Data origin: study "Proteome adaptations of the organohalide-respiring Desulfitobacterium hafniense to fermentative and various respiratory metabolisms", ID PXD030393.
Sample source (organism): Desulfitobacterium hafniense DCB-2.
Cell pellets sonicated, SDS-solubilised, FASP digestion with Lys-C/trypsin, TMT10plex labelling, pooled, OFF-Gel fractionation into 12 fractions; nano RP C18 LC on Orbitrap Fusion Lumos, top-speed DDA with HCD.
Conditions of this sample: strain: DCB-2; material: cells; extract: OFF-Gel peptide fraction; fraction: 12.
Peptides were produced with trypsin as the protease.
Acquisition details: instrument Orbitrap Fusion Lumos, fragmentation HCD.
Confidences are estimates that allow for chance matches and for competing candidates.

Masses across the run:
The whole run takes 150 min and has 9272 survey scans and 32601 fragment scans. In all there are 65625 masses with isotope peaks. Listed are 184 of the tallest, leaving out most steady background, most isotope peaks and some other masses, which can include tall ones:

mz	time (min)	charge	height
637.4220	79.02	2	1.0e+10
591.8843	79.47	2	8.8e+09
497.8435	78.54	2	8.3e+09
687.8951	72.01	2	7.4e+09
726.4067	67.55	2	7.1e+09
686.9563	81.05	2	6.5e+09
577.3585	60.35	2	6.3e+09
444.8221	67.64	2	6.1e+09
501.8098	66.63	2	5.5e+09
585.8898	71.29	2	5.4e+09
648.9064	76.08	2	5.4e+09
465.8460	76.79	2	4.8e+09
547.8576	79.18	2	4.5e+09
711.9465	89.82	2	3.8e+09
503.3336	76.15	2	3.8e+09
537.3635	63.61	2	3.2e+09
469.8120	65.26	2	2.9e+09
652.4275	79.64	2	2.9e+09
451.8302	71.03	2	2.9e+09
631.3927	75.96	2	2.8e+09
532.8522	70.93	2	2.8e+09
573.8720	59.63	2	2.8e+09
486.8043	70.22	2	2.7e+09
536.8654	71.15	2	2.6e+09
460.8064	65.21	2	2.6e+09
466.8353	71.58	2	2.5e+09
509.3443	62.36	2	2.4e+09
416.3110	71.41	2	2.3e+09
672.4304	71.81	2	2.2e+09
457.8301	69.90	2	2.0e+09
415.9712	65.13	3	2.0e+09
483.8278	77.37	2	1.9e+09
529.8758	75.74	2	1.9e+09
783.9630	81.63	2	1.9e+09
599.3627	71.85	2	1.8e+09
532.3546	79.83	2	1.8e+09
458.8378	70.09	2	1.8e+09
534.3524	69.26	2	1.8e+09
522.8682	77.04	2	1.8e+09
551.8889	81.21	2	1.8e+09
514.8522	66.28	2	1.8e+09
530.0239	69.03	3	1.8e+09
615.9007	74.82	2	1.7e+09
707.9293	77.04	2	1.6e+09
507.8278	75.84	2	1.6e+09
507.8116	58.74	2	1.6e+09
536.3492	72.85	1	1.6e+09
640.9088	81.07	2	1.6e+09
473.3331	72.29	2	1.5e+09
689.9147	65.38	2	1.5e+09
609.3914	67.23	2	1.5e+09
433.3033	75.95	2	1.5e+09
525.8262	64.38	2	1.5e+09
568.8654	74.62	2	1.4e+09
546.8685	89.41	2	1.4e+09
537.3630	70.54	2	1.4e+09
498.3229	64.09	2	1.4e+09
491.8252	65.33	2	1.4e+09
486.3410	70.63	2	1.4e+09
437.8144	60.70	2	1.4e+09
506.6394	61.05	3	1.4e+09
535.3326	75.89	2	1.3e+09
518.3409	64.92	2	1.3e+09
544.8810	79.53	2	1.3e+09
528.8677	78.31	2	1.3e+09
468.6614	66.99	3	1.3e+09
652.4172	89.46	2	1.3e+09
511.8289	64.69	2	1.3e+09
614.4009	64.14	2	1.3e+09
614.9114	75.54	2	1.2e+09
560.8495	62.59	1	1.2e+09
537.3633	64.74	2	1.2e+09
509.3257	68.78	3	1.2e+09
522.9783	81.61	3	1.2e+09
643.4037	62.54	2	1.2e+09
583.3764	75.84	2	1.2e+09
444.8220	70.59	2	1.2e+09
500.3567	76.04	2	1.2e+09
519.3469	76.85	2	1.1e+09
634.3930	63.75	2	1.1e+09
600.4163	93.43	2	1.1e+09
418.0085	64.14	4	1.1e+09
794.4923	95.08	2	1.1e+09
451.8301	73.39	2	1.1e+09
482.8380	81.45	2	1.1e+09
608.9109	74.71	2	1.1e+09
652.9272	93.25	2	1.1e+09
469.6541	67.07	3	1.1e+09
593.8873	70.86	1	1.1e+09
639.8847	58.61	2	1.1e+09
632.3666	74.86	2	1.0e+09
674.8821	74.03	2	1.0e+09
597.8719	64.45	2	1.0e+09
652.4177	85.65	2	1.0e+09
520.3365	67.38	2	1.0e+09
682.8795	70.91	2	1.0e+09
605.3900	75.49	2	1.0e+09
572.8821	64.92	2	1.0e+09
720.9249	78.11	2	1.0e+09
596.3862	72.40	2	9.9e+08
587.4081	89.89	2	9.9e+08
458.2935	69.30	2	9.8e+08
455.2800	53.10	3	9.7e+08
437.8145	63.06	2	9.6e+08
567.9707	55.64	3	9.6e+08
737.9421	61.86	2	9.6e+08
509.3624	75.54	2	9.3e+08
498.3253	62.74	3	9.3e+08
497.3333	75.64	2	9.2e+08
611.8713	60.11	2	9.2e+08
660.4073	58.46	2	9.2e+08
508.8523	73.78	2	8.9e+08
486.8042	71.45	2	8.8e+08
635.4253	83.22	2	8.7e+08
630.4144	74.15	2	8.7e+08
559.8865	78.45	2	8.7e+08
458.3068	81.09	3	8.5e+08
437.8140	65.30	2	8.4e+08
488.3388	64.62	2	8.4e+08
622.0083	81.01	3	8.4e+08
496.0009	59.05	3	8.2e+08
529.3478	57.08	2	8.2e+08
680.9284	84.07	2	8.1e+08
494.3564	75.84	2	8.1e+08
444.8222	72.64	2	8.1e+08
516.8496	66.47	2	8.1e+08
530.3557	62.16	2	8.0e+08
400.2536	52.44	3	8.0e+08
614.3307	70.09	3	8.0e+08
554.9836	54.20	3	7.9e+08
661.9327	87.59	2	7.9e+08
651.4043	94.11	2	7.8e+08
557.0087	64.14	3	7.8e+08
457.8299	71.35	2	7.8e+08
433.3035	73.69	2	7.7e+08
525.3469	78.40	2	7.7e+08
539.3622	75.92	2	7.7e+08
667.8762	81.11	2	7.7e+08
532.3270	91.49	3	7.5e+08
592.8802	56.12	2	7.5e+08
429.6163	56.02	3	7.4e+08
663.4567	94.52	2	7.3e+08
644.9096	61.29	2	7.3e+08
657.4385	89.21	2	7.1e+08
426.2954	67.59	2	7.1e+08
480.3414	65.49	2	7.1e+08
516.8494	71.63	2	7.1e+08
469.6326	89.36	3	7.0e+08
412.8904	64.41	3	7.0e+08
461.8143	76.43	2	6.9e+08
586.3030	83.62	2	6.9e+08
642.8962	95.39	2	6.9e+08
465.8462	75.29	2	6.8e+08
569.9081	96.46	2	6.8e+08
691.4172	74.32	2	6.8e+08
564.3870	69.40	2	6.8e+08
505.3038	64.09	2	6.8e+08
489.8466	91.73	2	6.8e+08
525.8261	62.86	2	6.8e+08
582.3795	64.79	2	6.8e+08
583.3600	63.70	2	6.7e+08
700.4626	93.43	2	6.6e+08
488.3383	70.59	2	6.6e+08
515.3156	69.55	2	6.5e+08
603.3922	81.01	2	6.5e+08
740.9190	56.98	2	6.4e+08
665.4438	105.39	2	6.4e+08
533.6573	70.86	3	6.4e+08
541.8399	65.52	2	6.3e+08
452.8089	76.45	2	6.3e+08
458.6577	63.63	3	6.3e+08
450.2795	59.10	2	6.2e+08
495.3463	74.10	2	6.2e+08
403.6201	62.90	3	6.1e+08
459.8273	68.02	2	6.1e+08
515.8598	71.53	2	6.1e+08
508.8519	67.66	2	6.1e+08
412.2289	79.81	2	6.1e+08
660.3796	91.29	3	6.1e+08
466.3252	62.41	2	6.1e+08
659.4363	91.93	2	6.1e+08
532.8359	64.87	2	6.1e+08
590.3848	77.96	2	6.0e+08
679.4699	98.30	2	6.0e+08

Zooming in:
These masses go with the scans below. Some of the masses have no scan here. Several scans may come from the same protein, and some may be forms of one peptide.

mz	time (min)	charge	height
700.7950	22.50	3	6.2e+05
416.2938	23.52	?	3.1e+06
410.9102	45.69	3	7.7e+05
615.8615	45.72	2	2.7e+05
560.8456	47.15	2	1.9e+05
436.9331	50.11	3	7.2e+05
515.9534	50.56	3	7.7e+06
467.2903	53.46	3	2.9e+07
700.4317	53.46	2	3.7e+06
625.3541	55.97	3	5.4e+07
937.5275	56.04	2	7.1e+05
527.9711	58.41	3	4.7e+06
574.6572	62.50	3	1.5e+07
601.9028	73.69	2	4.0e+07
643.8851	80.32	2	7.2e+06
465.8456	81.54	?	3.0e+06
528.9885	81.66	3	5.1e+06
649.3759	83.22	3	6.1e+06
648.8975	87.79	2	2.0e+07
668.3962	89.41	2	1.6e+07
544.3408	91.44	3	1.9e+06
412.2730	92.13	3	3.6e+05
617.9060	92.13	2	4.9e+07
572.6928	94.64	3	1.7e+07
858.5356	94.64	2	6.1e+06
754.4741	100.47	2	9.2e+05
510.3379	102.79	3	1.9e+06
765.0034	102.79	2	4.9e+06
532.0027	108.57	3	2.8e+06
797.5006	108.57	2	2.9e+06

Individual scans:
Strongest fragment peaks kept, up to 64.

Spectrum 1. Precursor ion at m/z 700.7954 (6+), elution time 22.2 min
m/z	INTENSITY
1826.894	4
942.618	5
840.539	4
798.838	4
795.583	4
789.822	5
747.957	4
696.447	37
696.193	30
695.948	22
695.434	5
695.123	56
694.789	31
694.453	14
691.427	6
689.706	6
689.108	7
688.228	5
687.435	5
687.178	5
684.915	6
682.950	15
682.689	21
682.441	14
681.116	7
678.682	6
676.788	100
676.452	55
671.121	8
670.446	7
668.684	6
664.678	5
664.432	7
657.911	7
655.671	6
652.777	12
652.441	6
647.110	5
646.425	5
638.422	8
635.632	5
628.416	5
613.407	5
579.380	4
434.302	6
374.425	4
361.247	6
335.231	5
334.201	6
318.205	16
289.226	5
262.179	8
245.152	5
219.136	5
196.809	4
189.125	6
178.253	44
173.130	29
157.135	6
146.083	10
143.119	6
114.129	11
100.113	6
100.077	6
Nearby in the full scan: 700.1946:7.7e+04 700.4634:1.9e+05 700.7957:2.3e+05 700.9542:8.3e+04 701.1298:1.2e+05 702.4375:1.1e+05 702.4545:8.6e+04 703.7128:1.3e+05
Peak identities: nothing assigned
Possible identities: no peptide assigned

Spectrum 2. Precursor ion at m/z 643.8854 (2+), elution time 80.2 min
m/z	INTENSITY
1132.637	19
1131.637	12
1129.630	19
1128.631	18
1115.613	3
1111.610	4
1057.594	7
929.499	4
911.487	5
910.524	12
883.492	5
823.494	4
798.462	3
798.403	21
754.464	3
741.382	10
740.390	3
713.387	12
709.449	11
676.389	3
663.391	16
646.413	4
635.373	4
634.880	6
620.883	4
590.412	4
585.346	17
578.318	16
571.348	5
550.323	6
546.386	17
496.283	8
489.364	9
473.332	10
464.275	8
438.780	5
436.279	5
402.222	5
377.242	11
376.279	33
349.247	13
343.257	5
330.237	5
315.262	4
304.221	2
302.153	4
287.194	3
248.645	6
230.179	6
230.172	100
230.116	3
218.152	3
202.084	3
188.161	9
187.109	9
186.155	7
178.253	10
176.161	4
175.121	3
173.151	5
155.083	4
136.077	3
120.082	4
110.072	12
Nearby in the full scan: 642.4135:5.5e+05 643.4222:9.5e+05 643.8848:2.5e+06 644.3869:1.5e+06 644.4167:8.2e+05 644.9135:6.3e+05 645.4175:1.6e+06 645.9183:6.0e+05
Peak identities:
| m/z | ion |
|---|---|
| 376.279 | y1 +K(tmt) |
| 489.364 | y2 +I |
| 546.386 | y3 +G |
| 709.449 | y4 +Y |
| 823.494 | y5 +N |
| 910.524 | y6 +S |
| 377.242 | b1 +(tmt)-F |
| 464.275 | b2 +S |
| 578.318 | b3 +N |
| 741.382 | b4 +Y |
| 798.403 | b5 +G |
| 911.487 | b6 +I |
| 349.247 | a1 |
| 436.279 | a2 |
| 550.323 | a3 |
| 713.387 | a4 |
| 883.492 | a6 |
| 634.880 | precursor-H2O 2+ |
| 635.373 | precursor-NH3 2+ |
| 120.082 | imm F |
| 136.077 | imm Y |
| 230.172 | tag ion |
Possible identities:
* (tmt)-FSNYGIK(tmt) - confident, 99%

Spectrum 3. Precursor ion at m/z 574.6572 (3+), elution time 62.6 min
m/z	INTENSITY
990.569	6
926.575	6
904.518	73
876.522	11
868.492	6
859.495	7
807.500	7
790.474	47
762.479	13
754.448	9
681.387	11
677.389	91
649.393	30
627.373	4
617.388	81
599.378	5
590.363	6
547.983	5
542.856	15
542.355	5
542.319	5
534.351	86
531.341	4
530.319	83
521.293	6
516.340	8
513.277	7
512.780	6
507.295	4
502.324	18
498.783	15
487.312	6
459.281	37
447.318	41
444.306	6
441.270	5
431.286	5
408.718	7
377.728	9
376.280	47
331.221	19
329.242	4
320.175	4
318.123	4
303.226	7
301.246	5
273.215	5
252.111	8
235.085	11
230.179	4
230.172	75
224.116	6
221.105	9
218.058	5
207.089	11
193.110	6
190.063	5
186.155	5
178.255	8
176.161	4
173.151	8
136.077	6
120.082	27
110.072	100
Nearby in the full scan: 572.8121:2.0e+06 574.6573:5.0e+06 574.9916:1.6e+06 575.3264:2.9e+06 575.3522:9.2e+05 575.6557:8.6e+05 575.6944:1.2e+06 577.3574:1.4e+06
Peak identities:
| m/z | ion |
|---|---|
| 376.280 | y1 +K(tmt) |
| 447.318 | y2 +A |
| 534.351 | y3 +S |
| 681.387 | y4 +M(ox) |
| 331.221 | b1 +(tmt)-T |
| 459.281 | b2 +Q |
| 530.319 | b3 +A |
| 677.389 | b4 +F |
| 790.474 | b5 +L |
| 904.518 | b6 +N |
| 521.293 | b7 2+ +H |
| 516.340 | y3-H2O |
| 617.388 | y4-CH4SO |
| 754.448 | y5-CH4SO |
| 868.492 | y6-CH4SO |
| 441.270 | b2-H2O |
| 512.780 | b7-NH3 2+ |
| 303.226 | a1 |
| 431.286 | a2 |
| 502.324 | a3 |
| 649.393 | a4 |
| 762.479 | a5 |
| 876.522 | a6 |
| 224.116 | int(NH-CO) |
| 252.111 | int(NH) |
| 110.072 | imm H |
| 120.082 | imm F |
| 230.172 | tag ion |
| 513.277 | b7-NH3 2+ isotope |
Possible identities:
* (tmt)-TQAFLNHM(ox)SAK(tmt) - confident, 99%

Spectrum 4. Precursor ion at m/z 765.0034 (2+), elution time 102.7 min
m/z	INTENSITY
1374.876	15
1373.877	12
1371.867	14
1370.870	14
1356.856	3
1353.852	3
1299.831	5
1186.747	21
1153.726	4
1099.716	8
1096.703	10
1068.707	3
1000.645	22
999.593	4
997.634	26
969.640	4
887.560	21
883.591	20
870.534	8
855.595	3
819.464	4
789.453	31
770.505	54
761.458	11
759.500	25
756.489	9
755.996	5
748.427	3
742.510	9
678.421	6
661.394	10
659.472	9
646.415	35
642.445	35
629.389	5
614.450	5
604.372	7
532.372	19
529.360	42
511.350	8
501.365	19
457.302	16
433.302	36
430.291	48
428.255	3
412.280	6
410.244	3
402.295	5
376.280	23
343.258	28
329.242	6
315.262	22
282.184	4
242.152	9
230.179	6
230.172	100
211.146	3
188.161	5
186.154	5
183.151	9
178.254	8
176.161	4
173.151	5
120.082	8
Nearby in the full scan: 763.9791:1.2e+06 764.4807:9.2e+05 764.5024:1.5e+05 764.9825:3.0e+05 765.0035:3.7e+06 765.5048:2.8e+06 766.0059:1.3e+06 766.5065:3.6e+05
Peak identities:
| m/z | ion |
|---|---|
| 376.280 | y1 +K(tmt) |
| 433.302 | y2 +G |
| 532.372 | y3 +V |
| 646.415 | y4 +N |
| 759.500 | y5 +I |
| 887.560 | y6 +Q |
| 1000.645 | y7 +L |
| 1099.716 | y8 +V |
| 1186.747 | y9 +S |
| 343.258 | b1 +(tmt)-L |
| 430.291 | b2 +S |
| 529.360 | b3 +V |
| 642.445 | b4 +L |
| 770.505 | b5 +Q |
| 883.591 | b6 +I |
| 997.634 | b7 +N |
| 1096.703 | b8 +V |
| 1153.726 | b9 +G |
| 629.389 | y4-NH3 |
| 870.534 | y6-NH3 |
| 412.280 | b2-H2O |
| 511.350 | b3-H2O |
| 315.262 | a1 |
| 402.295 | a2 |
| 501.365 | a3 |
| 614.450 | a4 |
| 742.510 | a5 |
| 855.595 | a6 |
| 969.640 | a7 |
| 1068.707 | a8 |
| 755.996 | precursor-H2O 2+ |
| 756.489 | precursor-NH3 2+ |
| 242.152 | int(LQ) |
| 428.255 | int(SVLQ) |
| 230.172 | tag ion |
Possible identities:
* (tmt)-LSVLQINVGK(tmt) - confident, 99%

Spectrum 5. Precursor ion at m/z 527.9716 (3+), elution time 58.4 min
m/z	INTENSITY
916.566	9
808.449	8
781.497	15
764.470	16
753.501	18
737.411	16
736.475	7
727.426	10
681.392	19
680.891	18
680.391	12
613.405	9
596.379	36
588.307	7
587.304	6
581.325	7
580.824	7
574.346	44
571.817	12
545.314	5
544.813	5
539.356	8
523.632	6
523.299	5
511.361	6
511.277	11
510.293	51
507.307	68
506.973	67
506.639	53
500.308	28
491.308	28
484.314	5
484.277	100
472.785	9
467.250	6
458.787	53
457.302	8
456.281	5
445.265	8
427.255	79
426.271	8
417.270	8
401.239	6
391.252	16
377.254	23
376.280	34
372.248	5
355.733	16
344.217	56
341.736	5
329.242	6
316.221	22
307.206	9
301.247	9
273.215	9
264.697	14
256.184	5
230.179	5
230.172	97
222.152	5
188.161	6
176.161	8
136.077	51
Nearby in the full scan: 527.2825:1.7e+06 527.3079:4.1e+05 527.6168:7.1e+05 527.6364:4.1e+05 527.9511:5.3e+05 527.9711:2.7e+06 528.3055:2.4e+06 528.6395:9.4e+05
Peak identities:
| m/z | ion |
|---|---|
| 376.280 | y1 +K(tmt) |
| 491.308 | y2 +D |
| 222.152 | b2 2+ +(tmt)-RG |
| 613.405 | b4 +IG |
| 307.206 | b4 2+ |
| 355.733 | b5 2+ +P |
| 781.497 | b6 +A |
| 391.252 | b6 2+ |
| 472.785 | b7 2+ +Y |
| 574.346 | y3-CH4SO |
| 737.411 | y4-CH4SO |
| 808.449 | y5-CH4SO |
| 426.271 | b2-NH3 |
| 539.356 | b3-NH3 |
| 596.379 | b4-NH3 |
| 764.470 | b6-NH3 |
| 753.501 | a6 |
| 506.639 | precursor-CH4SO 3+ |
| 136.077 | imm Y |
| 230.172 | tag ion |
| 506.973 | precursor-CH4SO 3+ isotope |
| 507.307 | precursor-CH4SO 3+ 2nd isotope |
Possible identities:
* (tmt)-RGIGPAYM(ox)DK(tmt) - confident, 99%

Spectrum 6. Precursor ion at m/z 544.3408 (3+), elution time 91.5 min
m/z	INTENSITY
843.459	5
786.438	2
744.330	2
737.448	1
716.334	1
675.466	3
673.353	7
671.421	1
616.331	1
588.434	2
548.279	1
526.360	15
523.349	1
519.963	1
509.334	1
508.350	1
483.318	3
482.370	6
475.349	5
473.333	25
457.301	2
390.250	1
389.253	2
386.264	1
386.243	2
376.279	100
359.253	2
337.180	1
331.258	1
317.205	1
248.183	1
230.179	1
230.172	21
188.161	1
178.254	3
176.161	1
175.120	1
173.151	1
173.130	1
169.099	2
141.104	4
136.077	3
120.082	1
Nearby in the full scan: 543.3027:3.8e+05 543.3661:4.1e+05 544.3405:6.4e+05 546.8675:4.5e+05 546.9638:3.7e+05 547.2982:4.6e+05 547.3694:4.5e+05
Peak identities:
| m/z | ion |
|---|---|
| 376.279 | y1 +K(tmt) |
| 475.349 | y2 +V |
| 588.434 | y3 +L |
| 675.466 | y4 +S |
| 508.350 | y8 2+ |
| 317.205 | b1 +(tmt)-S |
| 616.331 | b5 |
| 673.353 | b6 +G |
| 786.438 | b7 +L |
| 843.459 | b8 +G |
| 359.253 | y1-NH3 |
| 386.264 | y5-NH3 2+ |
| 230.172 | tag ion |
Possible identities:
* (tmt)-SAGGNGLGLSLVK(tmt) - confident, 99%

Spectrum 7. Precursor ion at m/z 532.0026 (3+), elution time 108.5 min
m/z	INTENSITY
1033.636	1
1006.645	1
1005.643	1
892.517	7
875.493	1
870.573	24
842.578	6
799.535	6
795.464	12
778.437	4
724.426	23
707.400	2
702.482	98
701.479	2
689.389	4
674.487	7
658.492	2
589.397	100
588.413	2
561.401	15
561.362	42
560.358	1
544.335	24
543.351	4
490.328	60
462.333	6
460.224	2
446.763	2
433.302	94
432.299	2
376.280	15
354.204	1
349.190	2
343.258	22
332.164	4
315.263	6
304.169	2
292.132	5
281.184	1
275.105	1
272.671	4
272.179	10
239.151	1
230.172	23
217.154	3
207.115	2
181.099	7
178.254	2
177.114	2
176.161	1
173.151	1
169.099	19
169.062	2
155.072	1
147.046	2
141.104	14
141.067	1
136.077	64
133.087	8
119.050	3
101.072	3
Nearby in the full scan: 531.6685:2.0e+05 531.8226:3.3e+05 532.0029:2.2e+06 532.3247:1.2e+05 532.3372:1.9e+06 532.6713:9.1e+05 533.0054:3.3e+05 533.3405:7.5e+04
Peak identities:
| m/z | ion |
|---|---|
| 376.280 | y1 +K(tmt) |
| 433.302 | y2 +G |
| 217.154 | y2 2+ |
| 561.362 | y3 +Q |
| 281.184 | y3 2+ |
| 724.426 | y4 +Y |
| 795.464 | y5 +A |
| 892.517 | y6 +P |
| 446.763 | y6 2+ |
| 343.258 | b1 +(tmt)-L |
| 490.328 | b2 +F |
| 589.397 | b3 +V |
| 702.482 | b4 +L |
| 799.535 | b5 +P |
| 870.573 | b6 +A |
| 1033.636 | b7 +Y |
| 543.351 | y3-H2O |
| 544.335 | y3-NH3 |
| 272.671 | y3-NH3 2+ |
| 707.400 | y4-NH3 |
| 354.204 | y4-NH3 2+ |
| 778.437 | y5-NH3 |
| 875.493 | y6-NH3 |
| 315.263 | a1 |
| 462.333 | a2 |
| 561.401 | a3 |
| 674.487 | a4 |
| 842.578 | a6 |
| 1005.643 | a7 |
| 141.104 | int(PA-CO) |
| 169.099 | int(PA) |
| 292.132 | int(YQ) |
| 332.164 | int(PAY) |
| 460.224 | int(PAYQ) |
| 101.072 | imm Q |
| 136.077 | imm Y |
| 230.172 | tag ion |
| 1006.645 | a7 isotope |
Possible identities:
* (tmt)-LFVLPAYQGK(tmt) - confident, 99%

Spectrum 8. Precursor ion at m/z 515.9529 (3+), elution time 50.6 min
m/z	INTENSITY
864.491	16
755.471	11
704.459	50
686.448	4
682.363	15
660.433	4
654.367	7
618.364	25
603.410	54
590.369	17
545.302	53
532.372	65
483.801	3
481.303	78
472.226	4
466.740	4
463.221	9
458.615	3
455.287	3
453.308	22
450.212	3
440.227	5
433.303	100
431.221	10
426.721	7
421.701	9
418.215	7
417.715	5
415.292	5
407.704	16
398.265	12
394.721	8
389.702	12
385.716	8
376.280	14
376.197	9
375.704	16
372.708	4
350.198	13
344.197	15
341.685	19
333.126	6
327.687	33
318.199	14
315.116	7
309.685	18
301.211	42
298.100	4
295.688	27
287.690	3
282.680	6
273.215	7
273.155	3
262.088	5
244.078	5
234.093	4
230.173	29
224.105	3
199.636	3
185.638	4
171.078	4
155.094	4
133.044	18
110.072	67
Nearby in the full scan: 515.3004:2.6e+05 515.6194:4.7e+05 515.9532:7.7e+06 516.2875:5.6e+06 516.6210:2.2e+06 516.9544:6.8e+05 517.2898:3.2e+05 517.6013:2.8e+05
Peak identities:
| m/z | ion |
|---|---|
| 376.280 | y1 +K(tmt) |
| 433.303 | y2 +G |
| 532.372 | y3 +V |
| 603.410 | y4 +A |
| 704.459 | y5 +T |
| 864.491 | y6 +C(cam) |
| 301.211 | b1 +(tmt)-A |
| 398.265 | b2 +P |
| 545.302 | b3 +M(ox) |
| 682.363 | b4 +H |
| 341.685 | b4 2+ |
| 421.701 | b5 2+ +C(cam) |
| 472.226 | b6 2+ +T |
| 415.292 | y2-H2O |
| 686.448 | y5-H2O |
| 481.303 | b3-CH4SO |
| 618.364 | b4-CH4SO |
| 463.221 | b6-H2O 2+ |
| 273.215 | a1 |
| 654.367 | a4 |
| 234.093 | int(C(cam)T-CO) |
| 244.078 | int(C(cam)T-H2O) |
| 262.088 | int(C(cam)T) |
| 298.100 | int(HC(cam)) |
| 315.116 | int(C(cam)TA-H2O) |
| 333.126 | int(C(cam)TA) |
| 110.072 | imm H |
| 133.044 | imm C(cam) |
| 230.173 | tag ion |
Possible identities:
* (tmt)-APM(ox)HC(cam)TAVGK(tmt) - confident, 99%

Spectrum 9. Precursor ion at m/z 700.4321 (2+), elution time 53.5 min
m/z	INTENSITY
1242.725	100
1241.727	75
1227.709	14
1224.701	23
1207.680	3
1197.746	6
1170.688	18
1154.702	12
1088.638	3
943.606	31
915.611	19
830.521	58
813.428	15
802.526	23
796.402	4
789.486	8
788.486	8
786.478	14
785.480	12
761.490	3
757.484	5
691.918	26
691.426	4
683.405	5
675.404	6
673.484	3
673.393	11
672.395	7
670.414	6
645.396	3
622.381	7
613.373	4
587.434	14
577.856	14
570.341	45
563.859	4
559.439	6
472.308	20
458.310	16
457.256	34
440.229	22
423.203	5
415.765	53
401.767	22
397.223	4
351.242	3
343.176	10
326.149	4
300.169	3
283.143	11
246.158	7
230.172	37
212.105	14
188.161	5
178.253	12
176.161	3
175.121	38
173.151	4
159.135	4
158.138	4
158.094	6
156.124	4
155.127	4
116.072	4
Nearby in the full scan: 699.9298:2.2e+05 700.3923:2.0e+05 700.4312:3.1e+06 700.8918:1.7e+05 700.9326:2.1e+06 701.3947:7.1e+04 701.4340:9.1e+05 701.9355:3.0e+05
Peak identities:
| m/z | ion |
|---|---|
| 175.121 | y1 +R |
| 246.158 | y2 +A |
| 457.256 | y4 +PN |
| 570.341 | y5 +I |
| 813.428 | y7 +NE |
| 587.434 | b1 +(tmt)-K(tmt) |
| 830.521 | b3 +NE |
| 943.606 | b4 +I |
| 472.308 | b4 2+ |
| 1154.702 | b6 +PN |
| 577.856 | b6 2+ |
| 613.373 | b7 2+ +A |
| 158.094 | y1-NH3 |
| 343.176 | y3-NH3 |
| 440.229 | y4-NH3 |
| 796.402 | y7-NH3 |
| 559.439 | a1 |
| 673.484 | a2 |
| 802.526 | a3 |
| 915.611 | a4 |
| 691.426 | precursor-H2O 2+ |
| 691.918 | precursor-NH3 2+ |
| 212.105 | int(PN) |
| 283.143 | int(PNA) |
| 230.172 | tag ion |
Possible identities:
* (tmt)-K(tmt)NEIPNAR - fairly confident, 95%

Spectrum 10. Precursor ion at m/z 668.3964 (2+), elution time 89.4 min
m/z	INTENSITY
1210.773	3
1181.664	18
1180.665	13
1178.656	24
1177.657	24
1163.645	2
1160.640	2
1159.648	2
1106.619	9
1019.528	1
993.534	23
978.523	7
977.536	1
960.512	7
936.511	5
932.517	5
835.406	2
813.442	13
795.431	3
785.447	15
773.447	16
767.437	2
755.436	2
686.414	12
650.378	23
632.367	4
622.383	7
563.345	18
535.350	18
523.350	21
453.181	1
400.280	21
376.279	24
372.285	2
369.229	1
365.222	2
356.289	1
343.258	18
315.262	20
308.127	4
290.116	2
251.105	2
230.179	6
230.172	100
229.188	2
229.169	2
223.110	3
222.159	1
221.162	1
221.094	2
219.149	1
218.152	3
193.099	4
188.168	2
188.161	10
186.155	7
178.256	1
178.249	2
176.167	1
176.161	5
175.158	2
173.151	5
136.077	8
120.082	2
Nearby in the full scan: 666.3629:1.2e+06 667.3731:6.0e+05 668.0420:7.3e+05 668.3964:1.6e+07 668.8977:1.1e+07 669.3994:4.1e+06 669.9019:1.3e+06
Peak identities:
| m/z | ion |
|---|---|
| 376.279 | y1 +K(tmt) |
| 523.350 | y2 +F |
| 686.414 | y3 +Y |
| 773.447 | y4 +S |
| 936.511 | y5 +Y |
| 993.534 | y6 +G |
| 343.258 | b1 +(tmt)-L |
| 400.280 | b2 +G |
| 563.345 | b3 +Y |
| 650.378 | b4 +S |
| 813.442 | b5 +Y |
| 960.512 | b6 +F |
| 755.436 | y4-H2O |
| 632.367 | b4-H2O |
| 795.431 | b5-H2O |
| 315.262 | a1 |
| 372.285 | a2 |
| 535.350 | a3 |
| 622.383 | a4 |
| 785.447 | a5 |
| 932.517 | a6 |
| 193.099 | int(GY-CO) |
| 221.094 | int(GY) |
| 223.110 | int(YS-CO) |
| 251.105 | int(YS) |
| 290.116 | int(GYS-H2O) |
| 308.127 | int(GYS) |
| 120.082 | imm F |
| 136.077 | imm Y |
| 230.172 | tag ion |
Possible identities:
* (tmt)-LGYSYFK(tmt) - confident, 99%

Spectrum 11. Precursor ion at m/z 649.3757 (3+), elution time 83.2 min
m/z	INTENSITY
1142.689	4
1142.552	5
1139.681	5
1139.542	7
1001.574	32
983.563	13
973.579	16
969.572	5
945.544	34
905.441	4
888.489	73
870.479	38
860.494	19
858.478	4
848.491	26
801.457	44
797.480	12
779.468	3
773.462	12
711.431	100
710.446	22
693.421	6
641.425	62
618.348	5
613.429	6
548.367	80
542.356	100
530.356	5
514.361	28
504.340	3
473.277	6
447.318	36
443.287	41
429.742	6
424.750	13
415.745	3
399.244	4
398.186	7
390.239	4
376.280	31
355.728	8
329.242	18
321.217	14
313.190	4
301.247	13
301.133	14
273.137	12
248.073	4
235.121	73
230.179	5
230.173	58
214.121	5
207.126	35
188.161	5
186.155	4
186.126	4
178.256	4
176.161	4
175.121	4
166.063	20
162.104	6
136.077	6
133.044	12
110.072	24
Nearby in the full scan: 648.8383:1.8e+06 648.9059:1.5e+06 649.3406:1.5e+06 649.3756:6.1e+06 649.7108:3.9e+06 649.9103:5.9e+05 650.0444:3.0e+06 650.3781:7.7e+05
Peak identities:
| m/z | ion |
|---|---|
| 376.280 | y1 +K(tmt) |
| 447.318 | y2 +A |
| 548.367 | y3 +T |
| 711.431 | y4 +Y |
| 848.491 | y5 +H |
| 424.750 | y5 2+ |
| 945.544 | y6 +P |
| 473.277 | y6 2+ |
| 329.242 | b1 +(tmt)-V |
| 443.287 | b2 +N |
| 542.356 | b3 +V |
| 641.425 | b4 +V |
| 801.457 | b5 +C(cam) |
| 888.489 | b6 +S |
| 1001.574 | b7 +L |
| 618.348 | b9 2+ +PH |
| 530.356 | y3-H2O |
| 693.421 | y4-H2O |
| 415.745 | y5-H2O 2+ |
| 870.479 | b6-H2O |
| 983.563 | b7-H2O |
| 301.247 | a1 |
| 514.361 | a3 |
| 613.429 | a4 |
| 773.462 | a5 |
| 860.494 | a6 |
| 973.579 | a7 |
| 186.126 | int(NV-CO) |
| 207.126 | int(PH-CO) |
| 214.121 | int(NV) |
| 235.121 | int(PH) |
| 248.073 | int(C(cam)S) |
| 273.137 | int(HY-CO) |
| 301.133 | int(HY) |
| 313.190 | int(NVV) |
| 398.186 | int(PHY) |
| 110.072 | imm H |
| 133.044 | imm C(cam) |
| 136.077 | imm Y |
| 230.173 | tag ion |
Possible identities:
* (tmt)-VNVVC(cam)SLPHYTAK(tmt) - confident, 99%

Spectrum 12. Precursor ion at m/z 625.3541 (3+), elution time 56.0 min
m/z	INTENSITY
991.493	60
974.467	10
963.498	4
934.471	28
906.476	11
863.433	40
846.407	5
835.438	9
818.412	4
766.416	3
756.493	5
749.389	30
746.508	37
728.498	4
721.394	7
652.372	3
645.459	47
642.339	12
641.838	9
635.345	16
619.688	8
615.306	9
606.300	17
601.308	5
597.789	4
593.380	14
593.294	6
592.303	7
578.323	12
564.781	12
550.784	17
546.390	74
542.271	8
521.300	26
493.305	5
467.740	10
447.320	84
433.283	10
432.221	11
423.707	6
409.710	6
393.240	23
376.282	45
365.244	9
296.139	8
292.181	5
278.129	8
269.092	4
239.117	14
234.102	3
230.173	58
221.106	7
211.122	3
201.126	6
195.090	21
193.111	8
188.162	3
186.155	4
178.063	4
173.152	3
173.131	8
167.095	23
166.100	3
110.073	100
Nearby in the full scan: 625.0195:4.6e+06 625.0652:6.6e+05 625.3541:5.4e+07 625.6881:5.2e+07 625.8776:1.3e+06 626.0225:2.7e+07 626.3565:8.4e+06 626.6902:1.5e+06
Peak identities:
| m/z | ion |
|---|---|
| 376.282 | y1 +K(tmt) |
| 447.320 | y2 +A |
| 546.390 | y3 +V |
| 645.459 | y4 +V |
| 746.508 | y5 +T |
| 393.240 | b1 +(tmt)-Y |
| 521.300 | b2 +Q |
| 578.323 | b3 +G |
| 635.345 | b4 +G |
| 749.389 | b5 +N |
| 863.433 | b6 +N |
| 934.471 | b7 +A |
| 991.493 | b8 +G |
| 564.781 | b9 2+ +H |
| 615.306 | b10 2+ +T |
| 728.498 | y5-H2O |
| 433.283 | y6-H2O 2+ |
| 846.407 | b6-NH3 |
| 974.467 | b8-NH3 |
| 606.300 | b10-H2O 2+ |
| 365.244 | a1 |
| 493.305 | a2 |
| 721.394 | a5 |
| 835.438 | a6 |
| 906.476 | a7 |
| 963.498 | a8 |
| 619.688 | precursor-NH3 3+ |
| 167.095 | int(GH-CO) |
| 173.131 | int(TV-CO) |
| 195.090 | int(GH) |
| 201.126 | int(TV) |
| 211.122 | int(HT-CO) |
| 221.106 | int(HT-H2O) |
| 239.117 | int(HT) |
| 278.129 | int(GHT-H2O) |
| 296.139 | int(GHT) |
| 110.073 | imm H |
| 230.173 | tag ion |
Possible identities:
* (tmt)-YQGGNNAGHTVVAK(tmt) - confident, 99%

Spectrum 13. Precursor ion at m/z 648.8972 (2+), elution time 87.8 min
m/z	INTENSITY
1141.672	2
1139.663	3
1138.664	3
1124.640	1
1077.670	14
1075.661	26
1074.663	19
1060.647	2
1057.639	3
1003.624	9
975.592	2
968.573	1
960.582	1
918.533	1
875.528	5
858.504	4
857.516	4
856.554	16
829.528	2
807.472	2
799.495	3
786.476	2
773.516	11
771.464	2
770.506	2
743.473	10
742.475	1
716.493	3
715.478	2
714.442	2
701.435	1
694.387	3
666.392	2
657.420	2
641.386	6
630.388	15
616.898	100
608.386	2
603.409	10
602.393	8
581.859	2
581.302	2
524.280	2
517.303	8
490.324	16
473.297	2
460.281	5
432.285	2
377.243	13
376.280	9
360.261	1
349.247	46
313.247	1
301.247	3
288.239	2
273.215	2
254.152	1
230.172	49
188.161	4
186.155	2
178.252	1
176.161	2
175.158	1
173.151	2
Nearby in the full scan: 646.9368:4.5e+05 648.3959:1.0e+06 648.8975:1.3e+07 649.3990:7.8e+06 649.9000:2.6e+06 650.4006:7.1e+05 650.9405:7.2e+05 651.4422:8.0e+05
Peak identities:
| m/z | ion |
|---|---|
| 376.280 | y1 +K(tmt) |
| 490.324 | y2 +N |
| 603.409 | y3 +I |
| 716.493 | y4 +L |
| 773.516 | y5 +G |
| 377.243 | b1 +(tmt)-F |
| 524.280 | b2 +M(ox) |
| 581.302 | b3 +G |
| 694.387 | b4 +L |
| 807.472 | b5 +I |
| 473.297 | y2-NH3 |
| 856.554 | y6-CH4SO |
| 460.281 | b2-CH4SO |
| 517.303 | b3-CH4SO |
| 630.388 | b4-CH4SO |
| 743.473 | b5-CH4SO |
| 857.516 | b6-CH4SO |
| 349.247 | a1 |
| 666.392 | a4 |
| 616.898 | precursor-CH4SO 2+ |
| 230.172 | tag ion |
Possible identities:
* (tmt)-FM(ox)GLINK(tmt) - confident, 99%

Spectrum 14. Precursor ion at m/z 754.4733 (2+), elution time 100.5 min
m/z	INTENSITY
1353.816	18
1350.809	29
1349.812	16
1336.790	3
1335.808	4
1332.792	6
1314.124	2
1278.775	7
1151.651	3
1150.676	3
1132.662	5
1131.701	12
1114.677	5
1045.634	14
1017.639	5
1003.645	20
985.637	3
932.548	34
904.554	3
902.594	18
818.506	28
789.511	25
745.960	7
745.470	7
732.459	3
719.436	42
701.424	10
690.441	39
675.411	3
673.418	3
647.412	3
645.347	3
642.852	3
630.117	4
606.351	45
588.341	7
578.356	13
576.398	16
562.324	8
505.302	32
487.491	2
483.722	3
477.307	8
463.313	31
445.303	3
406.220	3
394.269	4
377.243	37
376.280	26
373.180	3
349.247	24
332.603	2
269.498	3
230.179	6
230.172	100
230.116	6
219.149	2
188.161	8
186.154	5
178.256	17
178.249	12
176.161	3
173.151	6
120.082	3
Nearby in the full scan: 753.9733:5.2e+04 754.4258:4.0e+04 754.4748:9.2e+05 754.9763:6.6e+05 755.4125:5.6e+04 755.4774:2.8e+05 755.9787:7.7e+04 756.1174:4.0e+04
Peak identities:
| m/z | ion |
|---|---|
| 376.280 | y1 +K(tmt) |
| 463.313 | y2 +S |
| 576.398 | y3 +L |
| 690.441 | y4 +N |
| 789.511 | y5 +V |
| 902.594 | y6 +L |
| 1003.645 | y7 +T |
| 1131.701 | y8 +Q |
| 377.243 | b1 +(tmt)-F |
| 505.302 | b2 +Q |
| 606.351 | b3 +T |
| 719.436 | b4 +L |
| 818.506 | b5 +V |
| 932.548 | b6 +N |
| 1045.634 | b7 +L |
| 1132.662 | b8 +S |
| 445.303 | y2-H2O |
| 673.418 | y4-NH3 |
| 985.637 | y7-H2O |
| 1114.677 | y8-NH3 |
| 588.341 | b3-H2O |
| 701.424 | b4-H2O |
| 349.247 | a1 |
| 477.307 | a2 |
| 578.356 | a3 |
| 904.554 | a6 |
| 1017.639 | a7 |
| 745.470 | precursor-H2O 2+ |
| 745.960 | precursor-NH3 2+ |
| 230.116 | int(QT) |
| 120.082 | imm F |
| 230.172 | tag ion |
Possible identities:
* (tmt)-FQTLVNLSK(tmt) - confident, 99%

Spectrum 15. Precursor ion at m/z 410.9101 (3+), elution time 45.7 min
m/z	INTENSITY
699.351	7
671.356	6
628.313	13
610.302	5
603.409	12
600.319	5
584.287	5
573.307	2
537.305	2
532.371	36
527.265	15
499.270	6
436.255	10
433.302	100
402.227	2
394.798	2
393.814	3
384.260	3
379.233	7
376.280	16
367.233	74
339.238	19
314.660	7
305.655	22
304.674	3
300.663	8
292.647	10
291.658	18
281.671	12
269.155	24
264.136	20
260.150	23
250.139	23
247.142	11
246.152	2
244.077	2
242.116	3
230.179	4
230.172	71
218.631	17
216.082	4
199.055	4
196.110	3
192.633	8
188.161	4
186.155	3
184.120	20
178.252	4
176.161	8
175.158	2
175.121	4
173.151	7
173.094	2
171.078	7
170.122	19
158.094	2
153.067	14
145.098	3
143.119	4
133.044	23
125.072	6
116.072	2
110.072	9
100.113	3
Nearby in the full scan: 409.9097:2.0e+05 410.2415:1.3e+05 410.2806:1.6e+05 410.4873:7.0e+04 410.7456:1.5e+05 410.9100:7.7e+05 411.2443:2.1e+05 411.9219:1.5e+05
Compared with scan 8, the neutral mass is about 315.13 Da lighter. Shared peaks include that scan's y1, y2, y3 and y4. Shifted by that mass, divided by the ion's charge: scan 8's b4 to 367.233 (b1 here), b4 2+ to 184.120 (b1 2+ here), b5 2+ to 264.136 (b2 2+ here), b6 2+ to 314.660 (b3 2+ here).
Peak identities:
| m/z | ion |
|---|---|
| 376.280 | y1 +K(tmt) |
| 433.302 | y2 +G |
| 532.371 | y3 +V |
| 603.409 | y4 +A |
| 367.233 | b1 +(tmt)-H |
| 184.120 | b1 2+ |
| 527.265 | b2 +C(cam) |
| 264.136 | b2 2+ |
| 628.313 | b3 +T |
| 314.660 | b3 2+ |
| 699.351 | b4 +A |
| 610.302 | b3-H2O |
| 305.655 | b3-H2O 2+ |
| 339.238 | a1 |
| 499.270 | a2 |
| 600.319 | a3 |
| 671.356 | a4 |
| 145.098 | int(TA-CO) |
| 173.094 | int(TA) |
| 110.072 | imm H |
| 133.044 | imm C(cam) |
| 230.172 | tag ion |
Possible identities:
* (tmt)-HC(cam)TAVGK(tmt) - confident, 98%

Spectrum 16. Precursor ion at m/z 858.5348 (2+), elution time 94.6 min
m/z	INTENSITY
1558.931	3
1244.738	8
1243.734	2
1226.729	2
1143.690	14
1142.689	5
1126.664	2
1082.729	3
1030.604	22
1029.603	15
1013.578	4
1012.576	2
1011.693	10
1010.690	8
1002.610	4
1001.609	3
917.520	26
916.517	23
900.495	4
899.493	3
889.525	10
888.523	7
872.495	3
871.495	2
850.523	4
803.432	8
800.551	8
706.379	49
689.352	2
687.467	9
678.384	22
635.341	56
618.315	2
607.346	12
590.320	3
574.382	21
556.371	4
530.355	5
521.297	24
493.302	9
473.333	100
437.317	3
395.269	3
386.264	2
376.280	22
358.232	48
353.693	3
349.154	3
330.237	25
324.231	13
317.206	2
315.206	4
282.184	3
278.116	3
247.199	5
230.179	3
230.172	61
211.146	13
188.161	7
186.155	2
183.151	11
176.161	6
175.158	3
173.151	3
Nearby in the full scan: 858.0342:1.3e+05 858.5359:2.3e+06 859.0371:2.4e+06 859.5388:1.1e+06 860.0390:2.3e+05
Peak identities:
| m/z | ion |
|---|---|
| 376.280 | y1 +K(tmt) |
| 473.333 | y2 +P |
| 574.382 | y3 +T |
| 687.467 | y4 +L |
| 800.551 | y5 +L |
| 1010.690 | y7 +PI |
| 358.232 | b1 +(tmt)-Q |
| 521.297 | b2 +Y |
| 635.341 | b3 +N |
| 706.379 | b4 +A |
| 803.432 | b5 +P |
| 916.517 | b6 +I |
| 1029.603 | b7 +L |
| 1142.689 | b8 +L |
| 1243.734 | b9 +T |
| 556.371 | y3-H2O |
| 618.315 | b3-NH3 |
| 689.352 | b4-NH3 |
| 899.493 | b6-NH3 |
| 1012.576 | b7-NH3 |
| 330.237 | a1 |
| 493.302 | a2 |
| 607.346 | a3 |
| 678.384 | a4 |
| 888.523 | a6 |
| 1001.609 | a7 |
| 183.151 | int(PI-CO) |
| 211.146 | int(PI) |
| 278.116 | int(YN) |
| 282.184 | int(API) |
| 324.231 | int(PIL) |
| 349.154 | int(YNA) |
| 395.269 | int(APIL) |
| 437.317 | int(PILL) |
| 230.172 | tag ion |
| 900.495 | b6-NH3 isotope |
| 917.520 | b6 isotope |
| 1011.693 | y7 isotope |
Possible identities:
* (tmt)-QYNAPILLTPK(tmt) - confident, 99%

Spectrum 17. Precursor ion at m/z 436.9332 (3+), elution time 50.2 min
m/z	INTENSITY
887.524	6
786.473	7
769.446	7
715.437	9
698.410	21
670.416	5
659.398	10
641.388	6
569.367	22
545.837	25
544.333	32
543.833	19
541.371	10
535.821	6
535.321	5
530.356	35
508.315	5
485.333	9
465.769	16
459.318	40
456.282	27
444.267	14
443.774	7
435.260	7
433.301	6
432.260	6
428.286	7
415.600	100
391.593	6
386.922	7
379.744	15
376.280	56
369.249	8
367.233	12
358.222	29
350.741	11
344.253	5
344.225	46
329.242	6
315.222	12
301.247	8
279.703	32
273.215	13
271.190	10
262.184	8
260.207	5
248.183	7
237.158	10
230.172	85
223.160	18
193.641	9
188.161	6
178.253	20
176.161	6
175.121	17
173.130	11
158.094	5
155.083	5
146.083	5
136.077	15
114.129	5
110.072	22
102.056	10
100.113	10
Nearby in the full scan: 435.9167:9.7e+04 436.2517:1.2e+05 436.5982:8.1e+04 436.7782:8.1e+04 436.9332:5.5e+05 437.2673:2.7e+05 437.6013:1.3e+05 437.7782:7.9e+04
Peak identities:
| m/z | ion |
|---|---|
| 376.280 | y1 +K(tmt) |
| 193.641 | b1 2+ +(tmt)-R |
| 237.158 | b2 2+ +S |
| 715.437 | b4 +IE |
| 358.222 | b4 2+ |
| 786.473 | b5 +A |
| 459.318 | y2-CH4SO |
| 530.356 | y3-CH4SO |
| 659.398 | y4-CH4SO |
| 456.282 | b2-NH3 |
| 569.367 | b3-NH3 |
| 698.410 | b4-NH3 |
| 769.446 | b5-NH3 |
| 415.600 | precursor-CH4SO 3+ |
| 102.056 | imm E |
| 230.172 | tag ion |
Possible identities:
* (tmt)-RSIEAM(ox)K(tmt) - confident, 99%

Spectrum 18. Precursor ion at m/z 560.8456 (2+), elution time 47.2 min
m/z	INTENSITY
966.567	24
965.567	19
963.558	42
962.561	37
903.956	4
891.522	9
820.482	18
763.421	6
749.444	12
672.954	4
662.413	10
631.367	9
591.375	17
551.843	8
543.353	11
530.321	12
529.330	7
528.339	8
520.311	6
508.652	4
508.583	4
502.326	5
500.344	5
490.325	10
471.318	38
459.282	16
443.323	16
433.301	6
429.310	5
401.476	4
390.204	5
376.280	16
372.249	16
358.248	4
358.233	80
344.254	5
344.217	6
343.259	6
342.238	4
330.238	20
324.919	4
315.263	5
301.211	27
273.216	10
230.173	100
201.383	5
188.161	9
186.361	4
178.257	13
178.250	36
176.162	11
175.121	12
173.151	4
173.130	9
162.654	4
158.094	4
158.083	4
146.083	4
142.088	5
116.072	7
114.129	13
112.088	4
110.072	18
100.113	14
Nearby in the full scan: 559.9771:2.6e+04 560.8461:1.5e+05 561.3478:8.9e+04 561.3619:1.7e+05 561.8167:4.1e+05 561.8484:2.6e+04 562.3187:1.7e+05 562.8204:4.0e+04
Peak identities:
| m/z | ion |
|---|---|
| 376.280 | y1 +K(tmt) |
| 433.301 | y2 +G |
| 490.325 | y3 +G |
| 591.375 | y4 +T |
| 662.413 | y5 +A |
| 749.444 | y6 +S |
| 820.482 | y7 +A |
| 301.211 | b1 +(tmt)-A |
| 372.249 | b2 +A |
| 459.282 | b3 +S |
| 530.321 | b4 +A |
| 631.367 | b5 +T |
| 273.216 | a1 |
| 344.254 | a2 |
| 502.326 | a4 |
| 551.843 | precursor-H2O 2+ |
| 230.173 | tag ion |
Possible identities:
* (tmt)-AASATGGK(tmt) - confident, 99%

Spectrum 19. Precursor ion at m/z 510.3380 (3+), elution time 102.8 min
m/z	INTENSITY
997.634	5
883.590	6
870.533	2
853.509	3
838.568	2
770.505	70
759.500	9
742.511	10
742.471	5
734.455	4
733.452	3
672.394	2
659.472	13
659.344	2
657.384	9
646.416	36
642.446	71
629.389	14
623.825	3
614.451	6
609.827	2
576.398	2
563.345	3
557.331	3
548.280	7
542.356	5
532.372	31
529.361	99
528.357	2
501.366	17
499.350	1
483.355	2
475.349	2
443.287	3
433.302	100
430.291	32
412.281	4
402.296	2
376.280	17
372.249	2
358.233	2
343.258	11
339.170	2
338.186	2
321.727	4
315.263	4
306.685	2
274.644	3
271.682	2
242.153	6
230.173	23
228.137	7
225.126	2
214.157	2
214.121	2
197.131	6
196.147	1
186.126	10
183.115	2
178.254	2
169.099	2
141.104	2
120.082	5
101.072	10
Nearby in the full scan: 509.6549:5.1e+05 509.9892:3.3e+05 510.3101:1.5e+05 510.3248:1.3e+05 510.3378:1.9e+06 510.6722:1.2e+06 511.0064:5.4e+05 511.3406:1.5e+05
Same neutral mass as scan 4, in a different charge state and at about the same time. Shared peaks include that scan's b5, b6, b7, y1, y2, y3, y4 and y5.
Peak identities:
| m/z | ion |
|---|---|
| 376.280 | y1 +K(tmt) |
| 433.302 | y2 +G |
| 532.372 | y3 +V |
| 646.416 | y4 +N |
| 759.500 | y5 +I |
| 343.258 | b1 +(tmt)-L |
| 430.291 | b2 +S |
| 529.361 | b3 +V |
| 642.446 | b4 +L |
| 770.505 | b5 +Q |
| 883.590 | b6 +I |
| 997.634 | b7 +N |
| 629.389 | y4-NH3 |
| 742.471 | y5-NH3 |
| 870.533 | y6-NH3 |
| 412.281 | b2-H2O |
| 315.263 | a1 |
| 402.296 | a2 |
| 501.366 | a3 |
| 614.451 | a4 |
| 742.511 | a5 |
| 186.126 | int(NV-CO) |
| 214.121 | int(NV) |
| 214.157 | int(LQ-CO) |
| 228.137 | int(IN) |
| 242.153 | int(LQ) |
| 101.072 | imm Q |
| 230.173 | tag ion |
Possible identities:
* (tmt)-LSVLQINVGK(tmt) - confident, 99%

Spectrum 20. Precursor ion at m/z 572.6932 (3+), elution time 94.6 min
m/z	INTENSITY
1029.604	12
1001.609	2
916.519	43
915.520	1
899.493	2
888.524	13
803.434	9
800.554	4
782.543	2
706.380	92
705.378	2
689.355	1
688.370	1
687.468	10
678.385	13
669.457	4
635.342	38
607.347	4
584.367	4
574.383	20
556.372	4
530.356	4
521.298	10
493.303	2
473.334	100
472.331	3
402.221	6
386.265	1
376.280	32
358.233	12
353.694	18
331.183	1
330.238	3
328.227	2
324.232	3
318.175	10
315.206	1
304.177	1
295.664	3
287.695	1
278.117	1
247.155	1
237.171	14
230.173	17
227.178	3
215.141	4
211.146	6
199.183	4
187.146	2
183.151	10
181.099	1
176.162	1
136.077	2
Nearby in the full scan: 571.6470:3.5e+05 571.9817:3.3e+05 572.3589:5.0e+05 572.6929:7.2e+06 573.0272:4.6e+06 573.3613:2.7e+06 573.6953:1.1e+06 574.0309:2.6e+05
Same neutral mass as scan 16, in a different charge state and at about the same time. Shared peaks include that scan's b5, b6, b7, y1, y2, y3, y4 and y5.
Peak identities:
| m/z | ion |
|---|---|
| 376.280 | y1 +K(tmt) |
| 473.334 | y2 +P |
| 237.171 | y2 2+ |
| 574.383 | y3 +T |
| 287.695 | y3 2+ |
| 687.468 | y4 +L |
| 800.554 | y5 +L |
| 358.233 | b1 +(tmt)-Q |
| 521.298 | b2 +Y |
| 635.342 | b3 +N |
| 706.380 | b4 +A |
| 803.434 | b5 +P |
| 916.519 | b6 +I |
| 1029.604 | b7 +L |
| 556.372 | y3-H2O |
| 669.457 | y4-H2O |
| 782.543 | y5-H2O |
| 688.370 | b4-H2O |
| 689.355 | b4-NH3 |
| 899.493 | b6-NH3 |
| 330.238 | a1 |
| 493.303 | a2 |
| 607.347 | a3 |
| 678.385 | a4 |
| 888.524 | a6 |
| 1001.609 | a7 |
| 183.151 | int(PI-CO) |
| 187.146 | int(LT-CO) |
| 199.183 | int(IL-CO) |
| 211.146 | int(PI) |
| 215.141 | int(LT) |
| 227.178 | int(IL) |
| 278.117 | int(YN) |
| 324.232 | int(PIL) |
| 328.227 | int(LLT) |
| 136.077 | imm Y |
| 230.173 | tag ion |
Possible identities:
* (tmt)-QYNAPILLTPK(tmt) - confident, 99%

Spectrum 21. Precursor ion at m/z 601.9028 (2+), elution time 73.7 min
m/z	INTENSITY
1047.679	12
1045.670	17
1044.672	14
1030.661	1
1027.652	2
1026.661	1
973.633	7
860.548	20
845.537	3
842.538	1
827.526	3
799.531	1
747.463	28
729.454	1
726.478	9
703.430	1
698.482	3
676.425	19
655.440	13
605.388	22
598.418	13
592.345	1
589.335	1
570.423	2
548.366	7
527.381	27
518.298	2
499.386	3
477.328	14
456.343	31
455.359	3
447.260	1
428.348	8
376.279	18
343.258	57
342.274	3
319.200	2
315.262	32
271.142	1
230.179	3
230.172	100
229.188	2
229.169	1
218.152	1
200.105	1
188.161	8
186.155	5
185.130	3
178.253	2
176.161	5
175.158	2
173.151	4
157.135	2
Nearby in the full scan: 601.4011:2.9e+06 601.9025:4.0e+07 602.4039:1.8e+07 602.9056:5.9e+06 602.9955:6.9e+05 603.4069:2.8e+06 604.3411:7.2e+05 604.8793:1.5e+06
Peak identities:
| m/z | ion |
|---|---|
| 376.279 | y1 +K(tmt) |
| 477.328 | y2 +T |
| 548.366 | y3 +A |
| 605.388 | y4 +G |
| 676.425 | y5 +A |
| 747.463 | y6 +A |
| 860.548 | y7 +I |
| 343.258 | b1 +(tmt)-L |
| 456.343 | b2 +I |
| 527.381 | b3 +A |
| 598.418 | b4 +A |
| 655.440 | b5 +G |
| 726.478 | b6 +A |
| 827.526 | b7 +T |
| 729.454 | y6-H2O |
| 842.538 | y7-H2O |
| 315.262 | a1 |
| 428.348 | a2 |
| 499.386 | a3 |
| 570.423 | a4 |
| 698.482 | a6 |
| 799.531 | a7 |
| 157.135 | int(IA-CO) |
| 185.130 | int(IA) |
| 200.105 | int(AAG) |
| 271.142 | int(AAGA) |
| 230.172 | tag ion |
Possible identities:
* (tmt)-LIAAGATK(tmt) - confident, 99%

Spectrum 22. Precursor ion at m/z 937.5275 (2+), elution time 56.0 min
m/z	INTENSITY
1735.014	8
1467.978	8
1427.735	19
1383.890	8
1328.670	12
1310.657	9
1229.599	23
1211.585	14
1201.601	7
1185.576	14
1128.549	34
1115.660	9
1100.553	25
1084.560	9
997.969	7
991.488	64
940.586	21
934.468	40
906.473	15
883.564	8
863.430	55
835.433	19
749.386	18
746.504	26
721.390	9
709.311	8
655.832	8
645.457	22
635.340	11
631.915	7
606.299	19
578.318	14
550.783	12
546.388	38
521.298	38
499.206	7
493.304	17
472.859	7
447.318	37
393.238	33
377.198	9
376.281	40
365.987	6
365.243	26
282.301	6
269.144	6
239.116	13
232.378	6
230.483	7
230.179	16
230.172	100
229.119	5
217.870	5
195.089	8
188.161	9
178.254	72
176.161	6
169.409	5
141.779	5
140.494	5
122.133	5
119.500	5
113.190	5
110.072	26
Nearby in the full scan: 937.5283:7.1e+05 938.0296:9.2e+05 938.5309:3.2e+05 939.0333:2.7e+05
The same neutral mass as scan 12, in a different charge state and at about the same time. Shared peaks include that scan's b6, b7, b8, y1, y2, y3, y4 and y5.
Peak identities:
| m/z | ion |
|---|---|
| 376.281 | y1 +K(tmt) |
| 447.318 | y2 +A |
| 546.388 | y3 +V |
| 645.457 | y4 +V |
| 746.504 | y5 +T |
| 883.564 | y6 +H |
| 940.586 | y7 +G |
| 393.238 | b1 +(tmt)-Y |
| 521.298 | b2 +Q |
| 578.318 | b3 +G |
| 635.340 | b4 +G |
| 749.386 | b5 +N |
| 863.430 | b6 +N |
| 934.468 | b7 +A |
| 991.488 | b8 +G |
| 1128.549 | b9 +H |
| 1229.599 | b10 +T |
| 1328.670 | b11 +V |
| 1427.735 | b12 +V |
| 1211.585 | b10-H2O |
| 606.299 | b10-H2O 2+ |
| 1310.657 | b11-H2O |
| 655.832 | b11-H2O 2+ |
| 365.243 | a1 |
| 493.304 | a2 |
| 721.390 | a5 |
| 835.433 | a6 |
| 906.473 | a7 |
| 1100.553 | a9 |
| 1201.601 | a10 |
| 195.089 | int(GH) |
| 239.116 | int(HT) |
| 110.072 | imm H |
| 230.172 | tag ion |
Possible identities:
* (tmt)-YQGGNNAGHTVVAK(tmt) - confident, 99%

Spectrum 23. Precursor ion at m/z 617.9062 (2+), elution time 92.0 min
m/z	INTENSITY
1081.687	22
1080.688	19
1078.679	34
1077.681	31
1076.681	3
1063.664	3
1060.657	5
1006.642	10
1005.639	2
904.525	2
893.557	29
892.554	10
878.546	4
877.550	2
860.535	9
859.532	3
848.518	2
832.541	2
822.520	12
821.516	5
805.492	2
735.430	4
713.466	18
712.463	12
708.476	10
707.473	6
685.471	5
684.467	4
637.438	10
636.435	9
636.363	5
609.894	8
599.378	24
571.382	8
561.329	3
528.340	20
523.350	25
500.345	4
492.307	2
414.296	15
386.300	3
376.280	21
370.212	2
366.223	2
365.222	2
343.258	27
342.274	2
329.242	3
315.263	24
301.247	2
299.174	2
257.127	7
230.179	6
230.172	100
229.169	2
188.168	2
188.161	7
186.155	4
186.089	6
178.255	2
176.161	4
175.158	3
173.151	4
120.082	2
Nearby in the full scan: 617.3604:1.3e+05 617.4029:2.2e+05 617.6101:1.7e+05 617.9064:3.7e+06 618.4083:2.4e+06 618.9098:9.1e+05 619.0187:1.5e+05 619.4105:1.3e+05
Peak identities:
| m/z | ion |
|---|---|
| 376.280 | y1 +K(tmt) |
| 523.350 | y2 +F |
| 636.435 | y3 +I |
| 707.473 | y4 +A |
| 821.516 | y5 +N |
| 892.554 | y6 +A |
| 343.258 | b1 +(tmt)-I |
| 414.296 | b2 +A |
| 528.340 | b3 +N |
| 599.378 | b4 +A |
| 712.463 | b5 +I |
| 859.532 | b6 +F |
| 315.263 | a1 |
| 386.300 | a2 |
| 500.345 | a3 |
| 571.382 | a4 |
| 684.467 | a5 |
| 257.127 | int(ANA) |
| 299.174 | int(NAI) |
| 370.212 | int(ANAI) |
| 120.082 | imm F |
| 230.172 | tag ion |
Possible identities:
* (tmt)-IANAIFK(tmt) - confident, 99%

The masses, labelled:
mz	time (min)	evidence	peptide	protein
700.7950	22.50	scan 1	no label	-
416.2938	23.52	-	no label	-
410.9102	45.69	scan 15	(tmt)-HC(cam)TAVGK(tmt)	Glycerol operon regulatory protein (B8FVI9)
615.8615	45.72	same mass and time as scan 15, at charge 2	(tmt)-HC(cam)TAVGK(tmt)	Glycerol operon regulatory protein (B8FVI9)
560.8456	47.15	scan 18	(tmt)-AASATGGK(tmt)	Anaerobic ribonucleoside-triphosphate reductase (B8G1P5)
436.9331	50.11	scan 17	(tmt)-RSIEAM(ox)K(tmt)	Radical SAM domain protein (B8FS89)
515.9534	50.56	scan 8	(tmt)-APM(ox)HC(cam)TAVGK(tmt)	Glycerol operon regulatory protein (B8FVI9)
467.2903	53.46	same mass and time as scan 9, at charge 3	(tmt)-K(tmt)NEIPNAR	Flagellar protein FlaG protein (B8FTS7)
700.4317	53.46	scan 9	(tmt)-K(tmt)NEIPNAR	Flagellar protein FlaG protein (B8FTS7)
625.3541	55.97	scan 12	(tmt)-YQGGNNAGHTVVAK(tmt)	purA
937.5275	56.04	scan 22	(tmt)-YQGGNNAGHTVVAK(tmt)	purA
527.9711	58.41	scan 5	(tmt)-RGIGPAYM(ox)DK(tmt)	purA
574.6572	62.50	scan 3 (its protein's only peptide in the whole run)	(tmt)-TQAFLNHM(ox)SAK(tmt)	ABC transporter related (B8FWQ1) (rests on one peptide)
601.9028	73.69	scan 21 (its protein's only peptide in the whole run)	(tmt)-LIAAGATK(tmt)	Methyl-accepting chemotaxis sensory transducer (B8FXN6) (rests on one peptide)
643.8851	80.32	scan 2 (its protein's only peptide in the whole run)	(tmt)-FSNYGIK(tmt)	Transcriptional regulator, PadR-like family (B8FX15) (rests on one peptide)
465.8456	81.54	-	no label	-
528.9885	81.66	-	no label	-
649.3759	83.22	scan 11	(tmt)-VNVVC(cam)SLPHYTAK(tmt)	Radical SAM domain protein (B8FS89)
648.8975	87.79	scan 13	(tmt)-FM(ox)GLINK(tmt)	Flagellar protein FlaG protein (B8FTS7)
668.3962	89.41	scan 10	(tmt)-LGYSYFK(tmt)	Glycerol operon regulatory protein (B8FVI9)
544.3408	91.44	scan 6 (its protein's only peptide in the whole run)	(tmt)-SAGGNGLGLSLVK(tmt)	histidine kinase (B8FPX3) (rests on one peptide)
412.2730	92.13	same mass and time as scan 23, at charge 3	(tmt)-IANAIFK(tmt)	Anaerobic ribonucleoside-triphosphate reductase (B8G1P5)
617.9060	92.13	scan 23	(tmt)-IANAIFK(tmt)	Anaerobic ribonucleoside-triphosphate reductase (B8G1P5)
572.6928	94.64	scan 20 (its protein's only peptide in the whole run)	(tmt)-QYNAPILLTPK(tmt)	Putative cell wall binding repeat 2-containing protein (B8FS51) (rests on one peptide)
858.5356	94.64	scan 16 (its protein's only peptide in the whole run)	(tmt)-QYNAPILLTPK(tmt)	Putative cell wall binding repeat 2-containing protein (B8FS51) (rests on one peptide)
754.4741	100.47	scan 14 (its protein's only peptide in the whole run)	(tmt)-FQTLVNLSK(tmt)	Sigma54 specific transcriptional regulator, Fis family (B8G0N2) (rests on one peptide)
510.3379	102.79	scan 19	(tmt)-LSVLQINVGK(tmt)	Radical SAM domain protein (B8FS89)
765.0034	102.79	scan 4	(tmt)-LSVLQINVGK(tmt)	Radical SAM domain protein (B8FS89)
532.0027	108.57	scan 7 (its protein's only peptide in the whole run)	(tmt)-LFVLPAYQGK(tmt)	GCN5-related N-acetyltransferase (B8FS49) (rests on one peptide)
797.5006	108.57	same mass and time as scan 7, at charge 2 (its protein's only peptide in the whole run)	(tmt)-LFVLPAYQGK(tmt)	GCN5-related N-acetyltransferase (B8FS49) (rests on one peptide)

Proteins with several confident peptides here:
- Scans 4, 11, 17 and 19: 3 peptides of Radical SAM domain protein (Dhaf_3861, B8FS89). These scans cover residues 31-40, 134-146 and 159-165 of its 327 residues.
- Scans 5, 12 and 22: 2 peptides of Adenylosuccinate synthetase (purA, B8G0I5). These scans cover residues 33-46 and 130-139 of its 427 residues.
- Scans 8, 10 and 15: 3 peptides of Glycerol operon regulatory protein (Dhaf_4386, B8FVI9). These scans cover residues 134-143 and 250-256 of its 257 residues.
- Scans 9 and 13: 2 peptides of Flagellar protein FlaG protein (Dhaf_4161, B8FTS7). These scans cover residues 40-47 and 65-71 of its 125 residues.
- Scans 18 and 23: 2 peptides of Anaerobic ribonucleoside-triphosphate reductase (Dhaf_0351, B8G1P5). These scans cover residues 20-34 of its 789 residues.